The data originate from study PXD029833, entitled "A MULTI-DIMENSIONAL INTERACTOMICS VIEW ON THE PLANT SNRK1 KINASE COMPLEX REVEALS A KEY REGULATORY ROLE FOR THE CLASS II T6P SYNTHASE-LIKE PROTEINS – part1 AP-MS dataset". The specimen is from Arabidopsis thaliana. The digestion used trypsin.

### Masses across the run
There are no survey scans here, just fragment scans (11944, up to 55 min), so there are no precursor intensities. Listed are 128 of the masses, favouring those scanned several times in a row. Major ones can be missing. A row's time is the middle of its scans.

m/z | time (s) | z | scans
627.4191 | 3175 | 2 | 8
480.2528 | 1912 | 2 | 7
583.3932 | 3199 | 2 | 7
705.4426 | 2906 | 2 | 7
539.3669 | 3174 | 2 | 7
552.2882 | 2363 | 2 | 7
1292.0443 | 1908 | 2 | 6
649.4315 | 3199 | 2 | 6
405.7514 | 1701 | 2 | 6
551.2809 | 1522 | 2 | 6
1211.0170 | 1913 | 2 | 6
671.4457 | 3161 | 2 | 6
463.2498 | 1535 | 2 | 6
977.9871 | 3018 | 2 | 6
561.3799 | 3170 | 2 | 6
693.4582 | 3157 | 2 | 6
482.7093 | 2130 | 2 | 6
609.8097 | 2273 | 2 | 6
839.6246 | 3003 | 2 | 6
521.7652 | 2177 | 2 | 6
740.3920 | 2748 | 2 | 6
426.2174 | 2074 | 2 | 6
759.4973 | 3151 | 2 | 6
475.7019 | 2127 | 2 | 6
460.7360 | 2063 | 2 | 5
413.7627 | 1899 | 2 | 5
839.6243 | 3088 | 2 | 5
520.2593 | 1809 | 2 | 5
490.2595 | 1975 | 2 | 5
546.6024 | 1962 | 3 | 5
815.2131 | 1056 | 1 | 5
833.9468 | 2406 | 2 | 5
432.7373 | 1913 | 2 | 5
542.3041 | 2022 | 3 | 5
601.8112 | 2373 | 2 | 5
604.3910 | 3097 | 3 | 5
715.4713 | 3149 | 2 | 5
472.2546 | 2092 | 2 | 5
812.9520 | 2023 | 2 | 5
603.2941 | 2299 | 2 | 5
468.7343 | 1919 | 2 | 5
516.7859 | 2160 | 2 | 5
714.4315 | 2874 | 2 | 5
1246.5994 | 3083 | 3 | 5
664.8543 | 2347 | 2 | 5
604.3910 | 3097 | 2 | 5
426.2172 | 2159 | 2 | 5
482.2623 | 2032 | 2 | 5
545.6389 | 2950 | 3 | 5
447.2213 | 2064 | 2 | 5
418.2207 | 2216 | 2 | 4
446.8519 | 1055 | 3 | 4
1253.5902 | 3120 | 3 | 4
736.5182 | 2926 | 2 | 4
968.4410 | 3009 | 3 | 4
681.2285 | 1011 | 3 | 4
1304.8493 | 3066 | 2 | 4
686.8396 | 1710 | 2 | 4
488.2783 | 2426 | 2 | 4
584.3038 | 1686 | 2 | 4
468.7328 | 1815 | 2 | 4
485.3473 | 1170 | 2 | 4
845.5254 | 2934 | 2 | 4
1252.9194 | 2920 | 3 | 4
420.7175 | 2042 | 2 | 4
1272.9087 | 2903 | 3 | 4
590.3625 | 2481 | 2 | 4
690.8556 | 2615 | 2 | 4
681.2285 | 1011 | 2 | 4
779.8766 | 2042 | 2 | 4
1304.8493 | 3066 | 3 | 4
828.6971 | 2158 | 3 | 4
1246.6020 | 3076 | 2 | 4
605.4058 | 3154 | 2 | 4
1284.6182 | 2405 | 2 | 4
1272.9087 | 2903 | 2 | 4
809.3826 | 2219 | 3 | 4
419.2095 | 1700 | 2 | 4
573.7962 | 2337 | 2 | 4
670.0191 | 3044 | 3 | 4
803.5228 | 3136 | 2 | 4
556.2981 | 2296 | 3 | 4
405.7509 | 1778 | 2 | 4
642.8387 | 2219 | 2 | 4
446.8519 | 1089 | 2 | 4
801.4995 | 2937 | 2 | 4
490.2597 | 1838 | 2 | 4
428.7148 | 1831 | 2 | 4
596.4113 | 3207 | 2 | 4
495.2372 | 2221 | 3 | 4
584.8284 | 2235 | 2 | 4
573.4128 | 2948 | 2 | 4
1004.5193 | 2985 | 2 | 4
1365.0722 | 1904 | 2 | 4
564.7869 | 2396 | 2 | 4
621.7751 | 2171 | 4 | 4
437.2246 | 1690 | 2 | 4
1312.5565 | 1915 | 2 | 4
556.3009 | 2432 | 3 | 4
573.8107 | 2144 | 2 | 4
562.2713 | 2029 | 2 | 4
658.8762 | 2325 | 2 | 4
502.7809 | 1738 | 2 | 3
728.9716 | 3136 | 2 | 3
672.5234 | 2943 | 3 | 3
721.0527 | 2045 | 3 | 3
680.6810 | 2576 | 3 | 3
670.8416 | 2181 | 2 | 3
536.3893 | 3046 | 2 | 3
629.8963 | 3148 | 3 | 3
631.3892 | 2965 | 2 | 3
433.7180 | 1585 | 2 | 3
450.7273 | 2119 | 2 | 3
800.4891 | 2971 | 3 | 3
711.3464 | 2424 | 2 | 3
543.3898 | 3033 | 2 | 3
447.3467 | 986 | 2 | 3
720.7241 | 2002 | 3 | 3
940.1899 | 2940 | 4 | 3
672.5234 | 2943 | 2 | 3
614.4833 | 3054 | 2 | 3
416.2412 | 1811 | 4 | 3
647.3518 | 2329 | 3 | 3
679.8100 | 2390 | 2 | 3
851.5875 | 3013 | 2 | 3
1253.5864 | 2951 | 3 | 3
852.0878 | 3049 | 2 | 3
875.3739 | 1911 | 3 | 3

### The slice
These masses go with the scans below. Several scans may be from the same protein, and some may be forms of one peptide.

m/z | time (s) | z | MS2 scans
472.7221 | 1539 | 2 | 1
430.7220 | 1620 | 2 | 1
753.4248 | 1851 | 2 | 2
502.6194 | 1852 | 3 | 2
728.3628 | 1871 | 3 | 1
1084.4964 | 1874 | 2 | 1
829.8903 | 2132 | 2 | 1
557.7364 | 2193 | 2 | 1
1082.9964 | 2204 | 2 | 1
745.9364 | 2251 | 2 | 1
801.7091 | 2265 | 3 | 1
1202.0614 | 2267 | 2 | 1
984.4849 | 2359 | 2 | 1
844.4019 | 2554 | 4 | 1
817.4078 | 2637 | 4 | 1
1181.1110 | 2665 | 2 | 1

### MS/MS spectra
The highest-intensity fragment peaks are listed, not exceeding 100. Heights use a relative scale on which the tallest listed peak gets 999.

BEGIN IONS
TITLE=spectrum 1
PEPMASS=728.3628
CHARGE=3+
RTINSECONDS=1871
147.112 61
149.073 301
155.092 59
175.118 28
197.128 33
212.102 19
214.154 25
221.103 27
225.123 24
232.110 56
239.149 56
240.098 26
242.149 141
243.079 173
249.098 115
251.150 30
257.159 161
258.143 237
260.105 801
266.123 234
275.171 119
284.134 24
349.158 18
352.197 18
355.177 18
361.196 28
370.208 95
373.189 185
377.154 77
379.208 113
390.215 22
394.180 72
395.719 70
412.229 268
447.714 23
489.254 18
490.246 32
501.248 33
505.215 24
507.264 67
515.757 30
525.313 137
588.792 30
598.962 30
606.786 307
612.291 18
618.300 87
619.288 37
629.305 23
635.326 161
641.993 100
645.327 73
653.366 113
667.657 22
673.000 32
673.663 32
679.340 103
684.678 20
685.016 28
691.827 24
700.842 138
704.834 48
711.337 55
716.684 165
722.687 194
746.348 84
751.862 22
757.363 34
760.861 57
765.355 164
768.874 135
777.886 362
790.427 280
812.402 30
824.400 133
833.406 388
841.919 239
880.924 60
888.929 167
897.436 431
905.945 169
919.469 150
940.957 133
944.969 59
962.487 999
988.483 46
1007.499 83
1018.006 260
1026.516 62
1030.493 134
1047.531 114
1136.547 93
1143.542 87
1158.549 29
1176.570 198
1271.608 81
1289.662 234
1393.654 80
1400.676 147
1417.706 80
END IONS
Peak assignments:
- 962.487: y15++
- 260.105: b2
- 897.436: y14-NH3++
- 833.406: y13-NH3++
- 777.886: y12++
- 790.427: y6
- 412.229: y3
- 1018.006: y16-NH3++
- 841.919: y13++
- 258.143: y2-NH3
- 266.123: int QH
- 1289.662: y10
- 1176.570: y9
- 722.687: prec-NH3+++
- 373.189: b3
- 243.079: b2-NH3
- 905.945: y14++
- 257.159: y2-H2O
- 919.469: y7
- 1400.676: y11-NH3
- 242.149: int QL
- 700.842: y11-NH3++
- 525.313: y4
- 768.874: y12-H2O++
- 1030.493: y8-NH3
- 275.171: y2
- 1047.531: y8
- 653.366: y5
- 379.208: int HQL
- 641.993: y15+++
- 370.208: int QLQ
- 1136.547: b9
- 1007.499: b8
- 1393.654: b11
- 1417.706: y11
- 645.327: y10++
- 394.180: int QQH
- 395.719: y6++
- 507.264: int LQQH
- 1026.516: y16++
- 147.112: y1
- 232.110: a2
- 501.248: b4
- 515.757: y8-NH3++
- 251.150: int LH
- 588.792: y9++
- 1158.549: y9-H2O
- 685.016: y16+++ isotope
- 214.154: int QL-CO
- 447.714: b7++
- 629.305: b5
- 684.678: y16+++
- 355.177: b3-H2O
Possible identities:
- MQLQQHQLEQEHQLHQK - 99%

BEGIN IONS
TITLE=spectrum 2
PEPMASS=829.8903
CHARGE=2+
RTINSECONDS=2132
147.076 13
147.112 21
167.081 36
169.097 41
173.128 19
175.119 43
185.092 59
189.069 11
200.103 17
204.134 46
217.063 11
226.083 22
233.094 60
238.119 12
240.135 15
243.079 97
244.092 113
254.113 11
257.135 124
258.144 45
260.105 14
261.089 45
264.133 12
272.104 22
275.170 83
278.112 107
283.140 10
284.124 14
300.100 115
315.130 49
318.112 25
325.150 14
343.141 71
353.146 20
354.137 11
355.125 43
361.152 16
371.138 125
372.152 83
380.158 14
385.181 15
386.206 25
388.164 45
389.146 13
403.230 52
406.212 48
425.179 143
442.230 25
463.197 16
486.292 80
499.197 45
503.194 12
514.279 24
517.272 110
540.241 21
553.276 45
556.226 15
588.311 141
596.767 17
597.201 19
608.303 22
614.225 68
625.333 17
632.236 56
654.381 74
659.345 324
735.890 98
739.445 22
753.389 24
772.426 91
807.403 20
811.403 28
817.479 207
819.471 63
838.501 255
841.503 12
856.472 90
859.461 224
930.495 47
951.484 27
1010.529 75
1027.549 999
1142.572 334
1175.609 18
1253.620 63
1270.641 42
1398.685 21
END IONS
Peak assignments:
- 1027.549: y11
- 1142.572: y12
- 659.345: y7
- 859.461: y9
- 588.311: y6
- 371.138: b4-H2O
- 300.100: b3-H2O
- 244.092: int QD
- 517.272: y5
- 243.079: b2-H2O
- 772.426: y8
- 275.170: y3
- 372.152: int GAQD
- 1010.529: y11-NH3
- 614.225: b6-H2O
- 1253.620: y13-NH3
- 233.094: a2
- 632.236: b6
- 403.230: y4
- 315.130: int AQD
- 930.495: y10
- 204.134: y2
- 388.164: int MGAQ
- 499.197: b5-H2O
- 258.144: y3-NH3
- 261.089: b2
- 1270.641: y13
- 169.097: int PA
- 386.206: y4-NH3
- 318.112: b3
- 514.279: y11++
- 147.112: y1
- 1398.685: y15
- 200.103: int AQ
- 361.152: a4
- 385.181: int AANQ
- 260.105: int MGA
- 284.124: int DPA
- 389.146: b4
- 189.069: int MG
Possible identities:
- EMGAQDPASIAANQAGK - 99%

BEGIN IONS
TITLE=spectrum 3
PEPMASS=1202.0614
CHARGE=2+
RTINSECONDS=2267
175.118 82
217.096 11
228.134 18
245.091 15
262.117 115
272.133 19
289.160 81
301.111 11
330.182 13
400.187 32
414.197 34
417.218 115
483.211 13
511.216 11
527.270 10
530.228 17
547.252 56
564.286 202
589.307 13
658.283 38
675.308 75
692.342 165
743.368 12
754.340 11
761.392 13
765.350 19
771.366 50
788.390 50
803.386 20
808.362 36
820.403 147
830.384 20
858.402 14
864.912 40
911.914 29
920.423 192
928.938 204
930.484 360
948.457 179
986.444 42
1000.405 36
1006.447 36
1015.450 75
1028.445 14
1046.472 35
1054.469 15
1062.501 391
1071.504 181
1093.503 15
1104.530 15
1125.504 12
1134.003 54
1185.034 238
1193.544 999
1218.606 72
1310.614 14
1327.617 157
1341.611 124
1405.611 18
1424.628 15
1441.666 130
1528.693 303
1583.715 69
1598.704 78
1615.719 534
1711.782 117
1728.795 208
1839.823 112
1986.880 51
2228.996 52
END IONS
Peak assignments:
- 1193.544: prec-NH3++
- 1615.719: y13
- 1062.501: y8
- 1528.693: y12
- 1728.795: y14
- 928.938: y15++
- 564.286: y4
- 920.423: b16++
- 1071.504: y18++
- 948.457: y7
- 692.342: y5
- 1327.617: y10
- 820.403: y6
- 1441.666: y11
- 1341.611: b12
- 1711.782: b15
- 417.218: y3
- 262.117: b2
- 1839.823: b16
- 175.118: y1
- 289.160: y2
- 1598.704: y13-NH3
- 675.308: b6
- 1583.715: b14
- 547.252: b5
- 2228.996: b19
- 1986.880: b17
- 771.366: b7-NH3
- 788.390: b7
- 986.444: y16++
- 864.912: y14++
- 658.283: b6-NH3
- 1006.447: y17-NH3++
- 808.362: y13++
- 414.197: int LGDQ
- 400.187: y3-NH3
- 911.914: b16-NH3++
- 803.386: y6-NH3
- 272.133: y2-NH3
- 228.134: int NL
- 530.228: b5-NH3
- 1424.628: y11-NH3
- 245.091: b2-NH3
- 858.402: b8-NH3
- 301.111: int GDQ
Possible identities:
- FNLGDQLSSNQHNQQQFQNR - 99%

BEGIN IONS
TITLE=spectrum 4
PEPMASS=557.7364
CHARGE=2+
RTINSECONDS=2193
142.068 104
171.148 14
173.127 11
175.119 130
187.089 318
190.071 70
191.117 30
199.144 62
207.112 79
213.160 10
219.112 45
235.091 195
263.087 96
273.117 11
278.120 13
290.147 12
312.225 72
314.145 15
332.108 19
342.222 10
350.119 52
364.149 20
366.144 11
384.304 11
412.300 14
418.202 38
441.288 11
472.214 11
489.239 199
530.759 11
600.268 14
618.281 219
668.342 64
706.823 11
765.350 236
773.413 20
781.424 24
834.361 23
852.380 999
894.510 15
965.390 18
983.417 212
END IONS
Peak assignments:
- 852.380: y7
- 765.350: y6
- 618.281: y5
- 983.417: y8
- 489.239: y4
- 235.091: a2
- 175.119: y1
- 263.087: b2
- 350.119: b3
- 418.202: y3
- 364.149: int SFE
- 332.108: b3-H2O
- 600.268: y5-H2O
- 290.147: y2
- 366.144: int MSF
- 472.214: y4-NH3
- 273.117: y2-NH3
Possible identities:
- MMSFEAQDR - 99%

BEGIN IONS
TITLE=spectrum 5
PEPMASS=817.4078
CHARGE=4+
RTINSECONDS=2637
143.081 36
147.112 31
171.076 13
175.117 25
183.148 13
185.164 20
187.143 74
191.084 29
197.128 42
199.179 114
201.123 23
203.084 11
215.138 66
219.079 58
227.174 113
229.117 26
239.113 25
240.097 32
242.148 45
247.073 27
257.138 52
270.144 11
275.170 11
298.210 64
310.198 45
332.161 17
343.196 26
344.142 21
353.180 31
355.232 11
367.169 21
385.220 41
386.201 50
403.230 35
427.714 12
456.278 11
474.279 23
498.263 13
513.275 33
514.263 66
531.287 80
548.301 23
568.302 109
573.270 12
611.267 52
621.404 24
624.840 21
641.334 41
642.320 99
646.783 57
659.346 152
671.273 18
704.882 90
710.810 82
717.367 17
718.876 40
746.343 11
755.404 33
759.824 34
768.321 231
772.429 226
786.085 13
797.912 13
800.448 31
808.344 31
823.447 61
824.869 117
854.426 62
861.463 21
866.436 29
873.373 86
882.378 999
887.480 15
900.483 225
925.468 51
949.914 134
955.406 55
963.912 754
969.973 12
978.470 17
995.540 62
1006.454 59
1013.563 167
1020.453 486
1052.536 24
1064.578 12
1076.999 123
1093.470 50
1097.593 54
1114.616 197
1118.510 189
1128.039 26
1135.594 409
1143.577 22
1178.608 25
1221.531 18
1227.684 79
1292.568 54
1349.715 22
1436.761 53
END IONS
Peak assignments:
- 882.378: b16++
- 963.912: b17++
- 1020.453: b18++
- 768.321: b14++
- 772.429: y6
- 900.483: y7
- 1114.616: y9
- 1118.510: b20-H2O++
- 1013.563: y8
- 659.346: y5
- 1076.999: b19++
- 824.869: b15++
- 199.179: int LI-CO
- 227.174: int LI
- 642.320: y5-NH3
- 873.373: b16-H2O++
- 710.810: b13++
- 531.287: y4
- 1227.684: y10
- 187.143: int IT-CO
- 514.263: y4-NH3
- 215.138: int IT
- 219.079: a2
- 646.783: b12++
- 955.406: b17-NH3++
- 1097.593: y9-NH3
- 1292.568: b12
- 611.267: b11++
- 386.201: y3-NH3
- 1093.470: b10
- 242.148: int LQ
- 197.128: int IT-H2O
- 385.220: y3-H2O
- 403.230: y3
- 759.824: b14-NH3++
- 513.275: y4-H2O
- 755.404: y6-NH3
- 808.344: b7
- 147.112: y1
- 247.073: b2
- 343.196: int TLQ
- 229.117: int DL
- 201.123: int LS
- 344.142: int DLD
- 671.273: b6
- 1221.531: b11
- 332.161: a3
- 498.263: int QLQQ
- 355.232: int LQL
- 275.170: y2
- 456.278: int ITLQ
Possible identities:
- DMLSHSHIGDQAQDLDYLITLQLQQQQK - 99%

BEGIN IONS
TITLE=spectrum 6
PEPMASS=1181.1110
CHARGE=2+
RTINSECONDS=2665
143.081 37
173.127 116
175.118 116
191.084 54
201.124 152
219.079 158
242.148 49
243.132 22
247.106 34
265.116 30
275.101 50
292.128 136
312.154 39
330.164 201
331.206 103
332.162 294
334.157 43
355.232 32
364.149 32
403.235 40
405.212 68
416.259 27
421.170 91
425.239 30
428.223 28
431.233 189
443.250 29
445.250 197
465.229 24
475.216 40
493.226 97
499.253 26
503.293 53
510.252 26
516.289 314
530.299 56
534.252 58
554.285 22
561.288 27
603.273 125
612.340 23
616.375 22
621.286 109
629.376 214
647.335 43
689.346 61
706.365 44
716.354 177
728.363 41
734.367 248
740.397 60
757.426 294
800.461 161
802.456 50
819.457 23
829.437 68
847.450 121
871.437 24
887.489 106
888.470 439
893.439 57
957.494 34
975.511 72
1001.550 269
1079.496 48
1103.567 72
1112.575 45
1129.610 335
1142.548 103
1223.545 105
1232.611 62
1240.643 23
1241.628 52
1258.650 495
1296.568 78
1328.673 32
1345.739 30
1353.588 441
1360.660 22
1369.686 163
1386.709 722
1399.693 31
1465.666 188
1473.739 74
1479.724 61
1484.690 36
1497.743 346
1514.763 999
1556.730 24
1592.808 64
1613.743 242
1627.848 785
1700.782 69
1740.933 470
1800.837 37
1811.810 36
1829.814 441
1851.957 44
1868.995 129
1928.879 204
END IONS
Peak assignments:
- 1514.763: y13
- 1627.848: y14
- 1386.709: y12
- 1258.650: y11
- 1740.933: y15
- 888.470: y8
- 1497.743: y13-NH3
- 1129.610: y10
- 516.289: y5
- 757.426: y7
- 1001.550: y9
- 734.367: b6
- 629.376: y6
- 330.164: b3
- 445.250: y4
- 716.354: b6-H2O
- 1369.686: y12-NH3
- 201.124: b2
- 292.128: int YQ
- 1868.995: y16
- 603.273: b5-H2O
- 847.450: b7
- 175.118: y1
- 173.127: a2
- 621.286: b5
- 331.206: y3
- 493.226: b4
- 421.170: int EYQ
- 1473.739: b12
- 1103.567: b9
- 975.511: b8
- 405.212: int YQL
- 829.437: b7-H2O
- 1232.611: b10
- 740.397: y7-NH3
- 534.252: int LEYQ
- 1241.628: y11-NH3
- 242.148: int QL
- 1112.575: y10-NH3
- 1851.957: y16-NH3
- 475.216: b4-H2O
- 312.154: b3-H2O
- 957.494: b8-H2O
- 355.232: int QLL
- 428.223: y4-NH3
- 465.229: a4
- 871.437: y8-NH3
- 1240.643: y11-H2O
- 819.457: a7
- 612.340: y6-NH3
- 243.132: int LE
- 1360.660: b11
Possible identities:
- SLEYQLLQQEQLMQLANGVR - 99%

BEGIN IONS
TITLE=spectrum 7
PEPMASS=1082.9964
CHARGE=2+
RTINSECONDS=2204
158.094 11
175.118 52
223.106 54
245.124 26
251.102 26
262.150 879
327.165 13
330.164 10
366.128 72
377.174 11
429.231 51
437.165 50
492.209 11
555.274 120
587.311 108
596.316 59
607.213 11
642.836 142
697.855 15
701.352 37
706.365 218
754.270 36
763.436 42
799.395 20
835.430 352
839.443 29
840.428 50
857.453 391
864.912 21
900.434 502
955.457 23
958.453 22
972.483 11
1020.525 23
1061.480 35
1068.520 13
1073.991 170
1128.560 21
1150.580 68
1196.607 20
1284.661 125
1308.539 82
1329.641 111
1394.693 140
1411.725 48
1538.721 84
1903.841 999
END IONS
Peak assignments:
- 1903.841: b18
- 262.150: y2
- 900.434: y17++
- 857.453: y7
- 706.365: y13++
- 1073.991: prec-H2O++
- 1394.693: y13-NH3
- 555.274: int PTGAID
- 587.311: y5
- 1308.539: b13
- 366.128: b3
- 223.106: a2
- 175.118: y1
- 437.165: b4
- 840.428: y7-NH3
- 1411.725: y13
- 754.270: b7
- 839.443: y7-H2O
- 251.102: b2
- 245.124: y2-NH3
- 955.457: y8-NH3
- 864.912: y16++
- 799.395: y15++
- 1196.607: y11-NH3
- 697.855: y13-NH3++
- 327.165: int PTGA
- 607.213: b6-H2O
- 158.094: y1-NH3
- 972.483: y8
- 377.174: y3
Possible identities:
- SYDAMGEPTGAIDNRPIDSR - 99%

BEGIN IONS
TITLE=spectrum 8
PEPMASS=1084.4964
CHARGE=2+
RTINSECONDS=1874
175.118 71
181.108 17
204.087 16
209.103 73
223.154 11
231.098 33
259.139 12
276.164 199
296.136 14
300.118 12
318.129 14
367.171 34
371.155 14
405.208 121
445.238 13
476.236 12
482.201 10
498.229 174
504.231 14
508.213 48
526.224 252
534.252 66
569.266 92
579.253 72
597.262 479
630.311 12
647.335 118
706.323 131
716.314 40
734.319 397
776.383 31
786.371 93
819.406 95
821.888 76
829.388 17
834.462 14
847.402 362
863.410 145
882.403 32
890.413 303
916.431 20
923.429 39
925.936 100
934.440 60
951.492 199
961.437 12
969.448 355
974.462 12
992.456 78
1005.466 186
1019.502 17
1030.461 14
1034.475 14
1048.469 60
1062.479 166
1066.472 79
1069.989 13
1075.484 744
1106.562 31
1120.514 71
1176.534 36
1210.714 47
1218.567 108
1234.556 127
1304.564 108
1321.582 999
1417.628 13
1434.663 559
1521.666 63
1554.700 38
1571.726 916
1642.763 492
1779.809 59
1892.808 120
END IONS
Peak assignments:
- 1321.582: y11
- 1571.726: y13
- 1075.484: prec-H2O++
- 1434.663: y12
- 1642.763: y14
- 597.262: b6
- 734.319: b7
- 847.402: b8
- 969.448: y17++
- 890.413: y15++
- 526.224: b5
- 276.164: y2
- 498.229: a5
- 863.410: y7
- 706.323: a7
- 1234.556: y10
- 405.208: y3
- 1892.808: b17
- 647.335: y5
- 1304.564: y11-NH3
- 925.936: y16++
- 819.406: a8
- 786.371: y13++
- 569.266: a6
- 992.456: y8
- 821.888: y14++
- 209.103: int AH
- 579.253: b6-H2O
- 175.118: y1
- 1120.514: y9
- 534.252: y4
- 1521.666: b14
- 1048.469: b10
- 934.440: b9
- 1779.809: y15
- 508.213: b5-H2O
- 716.314: b7-H2O
- 1554.700: y13-NH3
- 1176.534: b11
- 367.171: int SAHA
- 231.098: b2
- 882.403: b16++
- 776.383: y6
- 916.431: b9-H2O
- 829.388: b8-H2O
- 181.108: int AH-CO
- 371.155: b4-H2O
- 318.129: b3
- 1030.461: b10-H2O
- 296.136: int SAH
- 1417.628: y12-NH3
- 300.118: b3-H2O
- 259.139: y2-NH3
- 630.311: y5-NH3
Possible identities:
- TESAHAHISNQESELEETR - 99%

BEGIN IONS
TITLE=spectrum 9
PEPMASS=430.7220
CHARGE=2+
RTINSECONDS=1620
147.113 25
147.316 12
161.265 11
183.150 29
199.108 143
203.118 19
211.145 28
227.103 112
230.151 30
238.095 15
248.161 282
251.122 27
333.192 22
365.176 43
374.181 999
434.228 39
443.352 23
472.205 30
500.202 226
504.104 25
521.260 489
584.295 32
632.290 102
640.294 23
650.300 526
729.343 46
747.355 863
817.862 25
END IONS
Peak assignments:
- 374.181: y7++
- 747.355: y7
- 650.300: y6
- 521.260: y5
- 248.161: y2
- 500.202: int PESGE
- 199.108: int PE-CO
- 227.103: int PE
- 632.290: y6-H2O
- 729.343: y7-H2O
- 365.176: y7-H2O++
- 434.228: y4
- 230.151: y2-H2O
- 183.150: a2
- 211.145: b2
- 147.113: y1
Possible identities:
- IPESGETK - 99%

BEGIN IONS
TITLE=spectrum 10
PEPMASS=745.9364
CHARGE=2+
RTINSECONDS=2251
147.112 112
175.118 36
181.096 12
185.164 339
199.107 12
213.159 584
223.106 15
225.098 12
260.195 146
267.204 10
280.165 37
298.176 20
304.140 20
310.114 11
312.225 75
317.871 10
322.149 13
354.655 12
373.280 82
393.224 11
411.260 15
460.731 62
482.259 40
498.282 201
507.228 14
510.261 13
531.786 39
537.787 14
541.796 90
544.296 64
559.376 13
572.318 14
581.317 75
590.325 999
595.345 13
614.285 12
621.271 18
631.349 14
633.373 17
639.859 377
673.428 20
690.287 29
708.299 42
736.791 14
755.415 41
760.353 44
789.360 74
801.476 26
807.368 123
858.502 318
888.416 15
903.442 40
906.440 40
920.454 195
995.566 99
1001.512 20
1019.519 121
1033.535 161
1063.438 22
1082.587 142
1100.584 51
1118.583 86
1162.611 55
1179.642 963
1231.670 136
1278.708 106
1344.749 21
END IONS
Peak assignments:
- 590.325: y11++
- 1179.642: y11
- 213.159: b2
- 639.859: y12++
- 185.164: a2
- 858.502: y8
- 498.282: y9++
- 260.195: y2
- 1082.587: y10
- 1231.670: b12
- 1019.519: b10
- 147.112: y1
- 1278.708: y12
- 995.566: y9
- 541.796: y10++
- 1118.583: b11
- 373.280: y3
- 312.225: b3
- 581.317: y11-H2O++
- 1162.611: y11-NH3
- 1100.584: b11-H2O
- 801.476: y7
- 1344.749: b13
- 304.140: int PSH-H2O
- 1001.512: b10-H2O
- 673.428: y6
- 621.271: int PSHGQN
- 633.373: b6
- 507.228: int PSHGQ
- 631.349: y12-NH3++
- 510.261: b10++
- 559.376: y5
- 322.149: int PSH
- 225.098: int SH
Possible identities:
- LVVPSHGQNSVLLK - 99%

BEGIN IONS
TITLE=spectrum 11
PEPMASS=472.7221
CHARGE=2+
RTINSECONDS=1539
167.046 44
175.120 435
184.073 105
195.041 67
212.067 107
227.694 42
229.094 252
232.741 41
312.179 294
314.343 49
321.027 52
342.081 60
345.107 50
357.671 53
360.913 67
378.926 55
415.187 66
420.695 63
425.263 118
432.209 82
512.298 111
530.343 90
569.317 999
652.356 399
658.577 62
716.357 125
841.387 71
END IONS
Peak assignments:
- 569.317: y5
- 175.120: y1
- 652.356: y6-CH4SO
- 312.179: y2
- 229.094: b2
- 716.357: y6
- 425.263: y3
- 512.298: y4
- 212.067: b2-NH3
Possible identities:
- NNM[Oxidation]GSLHR - 99%

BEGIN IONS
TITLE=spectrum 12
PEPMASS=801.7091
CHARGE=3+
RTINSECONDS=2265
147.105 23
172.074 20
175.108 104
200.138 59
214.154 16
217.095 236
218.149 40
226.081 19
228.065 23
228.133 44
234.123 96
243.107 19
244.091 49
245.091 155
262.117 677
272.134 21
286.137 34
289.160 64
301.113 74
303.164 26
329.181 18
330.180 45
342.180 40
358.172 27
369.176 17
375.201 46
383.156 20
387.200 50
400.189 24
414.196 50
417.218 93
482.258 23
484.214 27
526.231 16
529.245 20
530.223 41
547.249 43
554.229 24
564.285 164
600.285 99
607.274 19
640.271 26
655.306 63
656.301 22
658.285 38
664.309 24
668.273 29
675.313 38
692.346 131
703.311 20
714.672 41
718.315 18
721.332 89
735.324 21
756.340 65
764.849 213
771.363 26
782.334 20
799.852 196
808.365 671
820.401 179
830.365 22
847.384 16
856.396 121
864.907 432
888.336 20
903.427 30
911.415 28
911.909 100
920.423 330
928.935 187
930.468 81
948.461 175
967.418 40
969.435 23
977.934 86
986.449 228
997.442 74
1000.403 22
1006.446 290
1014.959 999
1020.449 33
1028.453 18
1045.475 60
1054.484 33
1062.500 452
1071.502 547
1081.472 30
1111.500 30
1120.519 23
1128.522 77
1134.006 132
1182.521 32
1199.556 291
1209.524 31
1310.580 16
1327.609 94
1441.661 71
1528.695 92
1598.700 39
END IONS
Same neutral mass as scan 3, in a different charge state and at about the same time. Recurring here: that scan's y10, y11, y12, y13++, y14++, y15++, y16++ and y18++.
Peak assignments:
- 1014.959: y17++
- 262.117: b2
- 808.365: y13++
- 1071.502: y18++
- 1062.500: y8
- 864.907: y14++
- 920.423: b16++
- 1199.556: y9
- 1006.446: y17-NH3++
- 986.449: y16++
- 764.849: y12++
- 799.852: y13-NH3++
- 928.935: y15++
- 820.401: y6
- 948.461: y7
- 564.285: y4
- 245.091: b2-NH3
- 692.346: y5
- 856.396: b15++
- 911.909: b16-NH3++
- 600.285: y9++
- 234.123: a2
- 1327.609: y10
- 417.218: y3
- 1528.695: y12
- 721.332: y11++
- 977.934: y16-NH3++
- 1128.522: y19++
- 301.113: int GDQ
- 1441.661: y11
- 756.340: y12-NH3++
- 289.160: y2
- 1045.475: y8-NH3
- 200.138: int NL-CO
- 414.196: int LGDQ
- 244.091: int DQ
- 375.201: b3
- 228.133: int NL
- 547.249: b5
- 714.672: y18+++
- 530.223: b5-NH3
- 1598.700: y13-NH3
- 675.313: b6
- 658.285: b6-NH3
- 286.137: int LGD
- 911.415: b16-H2O++
- 358.172: b3-NH3
- 771.363: b7-NH3
- 664.309: y10++
- 400.189: y3-NH3
- 272.134: y2-NH3
- 243.107: int NQ
- 329.181: int QLS
- 1310.580: y10-NH3
- 847.384: b15-H2O++
Possible identities:
- FNLGDQLSSNQHNQQQFQNR - 99%

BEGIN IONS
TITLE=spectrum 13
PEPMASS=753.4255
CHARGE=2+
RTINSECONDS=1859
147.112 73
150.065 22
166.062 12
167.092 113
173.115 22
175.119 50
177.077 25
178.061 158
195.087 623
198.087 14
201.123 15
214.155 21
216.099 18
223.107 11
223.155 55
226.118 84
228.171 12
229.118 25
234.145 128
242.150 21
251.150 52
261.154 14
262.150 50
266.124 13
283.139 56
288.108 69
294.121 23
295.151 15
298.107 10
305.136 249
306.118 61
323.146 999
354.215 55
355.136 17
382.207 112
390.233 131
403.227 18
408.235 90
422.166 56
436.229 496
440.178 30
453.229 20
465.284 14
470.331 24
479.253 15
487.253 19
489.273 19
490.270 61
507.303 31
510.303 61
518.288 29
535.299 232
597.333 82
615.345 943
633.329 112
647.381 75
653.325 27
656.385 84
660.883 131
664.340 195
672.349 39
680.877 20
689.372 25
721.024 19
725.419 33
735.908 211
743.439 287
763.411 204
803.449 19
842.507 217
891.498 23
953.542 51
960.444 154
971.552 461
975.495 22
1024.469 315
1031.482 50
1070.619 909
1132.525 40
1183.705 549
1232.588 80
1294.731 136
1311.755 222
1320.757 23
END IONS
Peak assignments:
- 323.146: b3
- 615.345: y6
- 1070.619: y10
- 195.087: b2
- 1183.705: y11
- 436.229: b4
- 971.552: y9
- 743.439: y7
- 305.136: b3-H2O
- 535.299: b5
- 1311.755: y12
- 842.507: y8
- 763.411: b7
- 664.340: b6
- 1294.731: y12-NH3
- 390.233: y4
- 234.145: y2
- 167.092: a2
- 382.207: b7++
- 408.235: a4
- 656.385: y12++
- 226.118: int PQ
- 597.333: y6-H2O
- 647.381: y12-H2O++
- 147.112: y1
- 306.118: b3-NH3
- 283.139: int PQG
- 354.215: int KPQ
- 953.542: y9-H2O
- 507.303: a5
- 518.288: y5
- 177.077: b2-H2O
- 229.118: int VE
- 891.498: b8
- 214.155: int QI-CO
- 242.150: int QI
- 201.123: int VE-CO
- 295.151: a3
- 266.124: int HQ
- 228.171: int VK
Possible identities:
- GHQIVEVKPQGVSK - 99%

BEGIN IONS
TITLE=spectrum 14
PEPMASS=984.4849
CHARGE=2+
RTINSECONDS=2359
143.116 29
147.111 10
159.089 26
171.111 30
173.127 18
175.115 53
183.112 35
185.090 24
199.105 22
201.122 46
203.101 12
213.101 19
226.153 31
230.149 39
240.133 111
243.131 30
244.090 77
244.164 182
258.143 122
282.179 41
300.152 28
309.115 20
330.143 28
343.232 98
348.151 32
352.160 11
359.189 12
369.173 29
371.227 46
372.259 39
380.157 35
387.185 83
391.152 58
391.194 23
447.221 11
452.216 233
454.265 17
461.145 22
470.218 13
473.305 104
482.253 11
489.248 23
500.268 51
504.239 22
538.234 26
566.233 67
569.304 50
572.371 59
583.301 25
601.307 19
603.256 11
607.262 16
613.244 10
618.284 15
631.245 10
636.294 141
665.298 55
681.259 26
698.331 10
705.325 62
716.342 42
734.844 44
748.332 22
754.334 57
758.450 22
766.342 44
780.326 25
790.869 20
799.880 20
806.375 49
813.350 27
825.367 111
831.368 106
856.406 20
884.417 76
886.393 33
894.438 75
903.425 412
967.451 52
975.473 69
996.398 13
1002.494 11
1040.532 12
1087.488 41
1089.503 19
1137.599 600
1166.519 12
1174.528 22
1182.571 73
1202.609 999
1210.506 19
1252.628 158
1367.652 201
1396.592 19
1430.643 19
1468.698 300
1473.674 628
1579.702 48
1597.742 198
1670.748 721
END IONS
Peak assignments: no assignments
Possible identities: no reliable match

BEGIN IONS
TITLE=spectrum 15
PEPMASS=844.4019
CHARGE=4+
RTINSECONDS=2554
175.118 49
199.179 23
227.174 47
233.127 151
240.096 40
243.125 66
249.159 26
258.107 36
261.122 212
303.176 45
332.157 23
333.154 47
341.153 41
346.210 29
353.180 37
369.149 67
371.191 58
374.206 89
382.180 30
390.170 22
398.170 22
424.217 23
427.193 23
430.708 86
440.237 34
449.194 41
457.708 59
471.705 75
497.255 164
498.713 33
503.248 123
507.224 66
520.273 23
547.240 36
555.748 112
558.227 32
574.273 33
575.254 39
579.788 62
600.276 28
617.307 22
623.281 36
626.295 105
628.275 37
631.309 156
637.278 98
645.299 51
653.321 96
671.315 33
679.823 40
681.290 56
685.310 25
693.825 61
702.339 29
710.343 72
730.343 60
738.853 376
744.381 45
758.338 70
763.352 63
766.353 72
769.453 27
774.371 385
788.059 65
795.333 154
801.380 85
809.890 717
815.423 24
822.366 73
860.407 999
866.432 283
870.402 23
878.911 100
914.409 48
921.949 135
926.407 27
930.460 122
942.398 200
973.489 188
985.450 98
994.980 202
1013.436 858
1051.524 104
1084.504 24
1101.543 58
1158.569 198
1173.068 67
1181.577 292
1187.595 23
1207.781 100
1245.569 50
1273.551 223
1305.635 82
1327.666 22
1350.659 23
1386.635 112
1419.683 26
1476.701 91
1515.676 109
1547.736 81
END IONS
Peak assignments:
- 860.407: y7
- 1013.436: b10
- 809.890: y15++
- 774.371: y14++
- 738.853: y13++
- 1181.577: y21++
- 866.432: y16++
- 1273.551: b12
- 261.122: int PY
- 994.980: y18++
- 942.398: b9
- 1158.569: y10
- 973.489: y8
- 497.255: y4
- 631.309: int PYIEQ
- 795.333: b8
- 233.127: int PY-CO
- 921.949: y17-NH3++
- 503.248: int PYIE
- 930.460: y17++
- 555.748: b11++
- 1386.635: b13
- 1515.676: b14
- 626.295: y5
- 1051.524: y19++
- 878.911: b16++
- 637.278: b12++
- 653.321: y11++
- 1476.701: y13
- 374.206: int PYI
- 430.708: y7++
- 801.380: y15-NH3++
- 1305.635: y11
- 1547.736: y14
- 471.705: b9++
- 822.366: b15++
- 710.343: y12++
- 758.338: b14++
- 1173.068: y21-NH3++
- 369.149: b4
- 507.224: b10++
- 788.059: y21+++
- 763.352: y6
- 579.788: y10++
- 693.825: b13++
- 730.343: y13-NH3++
- 371.191: int IEQ
- 1101.543: y9
- 681.290: b7
- 645.299: int PSQNFA
- 175.118: y1
- 914.409: a9
- 333.154: int NFA
- 303.176: y2
- 341.153: b7++
- 240.096: int EQ-H2O
- 353.180: int IEQ-H2O
- 628.275: b12-H2O++
- 258.107: int EQ
- 547.240: b11-NH3++
- 440.237: y3
- 498.713: b10-NH3++
- 382.180: y6++
- 1419.683: y12
- 685.310: b13-NH3++
- 332.157: int APY
- 427.193: int PSQN
- 870.402: b16-NH3++
- 398.170: b8++
Possible identities:
- SSGHPSQNFAPYIEQLAAGNFGQLPHEGHQR - 99%

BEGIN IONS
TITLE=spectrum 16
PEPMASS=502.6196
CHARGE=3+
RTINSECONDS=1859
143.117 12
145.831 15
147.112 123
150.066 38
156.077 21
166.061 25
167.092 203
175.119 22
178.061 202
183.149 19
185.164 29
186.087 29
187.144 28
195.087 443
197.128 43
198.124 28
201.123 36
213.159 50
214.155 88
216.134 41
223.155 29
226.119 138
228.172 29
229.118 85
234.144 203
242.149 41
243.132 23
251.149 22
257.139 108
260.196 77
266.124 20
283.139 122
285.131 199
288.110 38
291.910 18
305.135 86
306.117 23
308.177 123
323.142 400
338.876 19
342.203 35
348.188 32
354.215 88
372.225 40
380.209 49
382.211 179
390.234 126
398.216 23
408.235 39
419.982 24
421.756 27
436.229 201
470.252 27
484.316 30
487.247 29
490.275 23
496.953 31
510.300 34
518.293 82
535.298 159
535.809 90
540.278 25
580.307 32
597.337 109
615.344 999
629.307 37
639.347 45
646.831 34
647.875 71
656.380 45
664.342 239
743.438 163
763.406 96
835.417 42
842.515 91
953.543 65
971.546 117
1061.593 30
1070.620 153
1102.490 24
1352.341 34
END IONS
The same neutral mass as scan 13, at another charge and at about the same time. Shared peaks include scan 13's y4, y5, y6, y7, y8, y9, y10 and y12++.
Peak assignments:
- 615.344: y6
- 195.087: b2
- 323.142: b3
- 664.342: b6
- 167.092: a2
- 234.144: y2
- 436.229: b4
- 382.211: b7++
- 743.438: y7
- 535.298: b5
- 1070.620: y10
- 226.119: int PQ
- 390.234: y4
- 147.112: y1
- 308.177: y6++
- 283.139: int PQG
- 971.546: y9
- 597.337: y6-H2O
- 763.406: b7
- 842.515: y8
- 535.809: y10++
- 214.155: int QI-CO
- 354.215: int KPQ
- 305.135: b3-H2O
- 229.118: int VE
- 518.293: y5
- 647.875: y12-NH3++
- 953.543: y9-H2O
- 213.159: int IV
- 656.380: y12++
- 242.149: int QI
- 216.134: y2-H2O
- 372.225: y7++
- 408.235: a4
- 201.123: int VE-CO
- 342.203: int IVE
- 186.087: int QG
- 228.172: int VK
- 185.164: int IV-CO
- 198.124: int PQ-CO
- 421.756: y8++
- 306.117: b3-NH3
- 266.124: int HQ
Possible identities:
- GHQIVEVKPQGVSK - 98%

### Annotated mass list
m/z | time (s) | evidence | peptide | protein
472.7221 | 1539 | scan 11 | NNM[Oxidation]GSLHR | GYF domain-containing protein (F4I983)
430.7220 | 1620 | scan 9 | IPESGETK | GYF domain-containing protein (F4I983)
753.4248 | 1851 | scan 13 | GHQIVEVKPQGVSK | TPS10
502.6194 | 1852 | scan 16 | GHQIVEVKPQGVSK | TPS10
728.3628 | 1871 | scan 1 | MQLQQHQLEQEHQLHQK | GYF domain-containing protein (F4I983)
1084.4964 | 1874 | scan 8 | TESAHAHISNQESELEETR | GYF domain-containing protein (F4I983)
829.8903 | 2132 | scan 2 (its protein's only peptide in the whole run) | EMGAQDPASIAANQAGK | PABN2 (rests on one peptide)
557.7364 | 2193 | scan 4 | MMSFEAQDR | GYF domain-containing protein (F4I983)
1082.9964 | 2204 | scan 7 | SYDAMGEPTGAIDNRPIDSR | GYF domain-containing protein (F4I983)
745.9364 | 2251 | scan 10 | LVVPSHGQNSVLLK | GYF domain-containing protein (F4I983)
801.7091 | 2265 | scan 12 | FNLGDQLSSNQHNQQQFQNR | GYF domain-containing protein (F4I983)
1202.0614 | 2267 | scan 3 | FNLGDQLSSNQHNQQQFQNR | GYF domain-containing protein (F4I983)
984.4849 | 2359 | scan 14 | no label | -
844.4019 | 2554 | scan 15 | SSGHPSQNFAPYIEQLAAGNFGQLPHEGHQR | GYF domain-containing protein (F4I983)
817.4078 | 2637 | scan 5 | DMLSHSHIGDQAQDLDYLITLQLQQQQK | GYF domain-containing protein (F4I983)
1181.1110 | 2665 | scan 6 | SLEYQLLQQEQLMQLANGVR | GYF domain-containing protein (F4I983)

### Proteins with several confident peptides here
- Scans 1, 3, 4, 5, 6, 7, 8, 9, 10, 11, 12 and 15: 11 peptides of GYF domain-containing protein (At1g24300, F4I983). These scans cover residues 358-365, 535-553, 699-718, 747-794, 819-835, 891-921, 953-972, 1251-1258, 1309-1317 and 1363-1376 of its 1495 residues.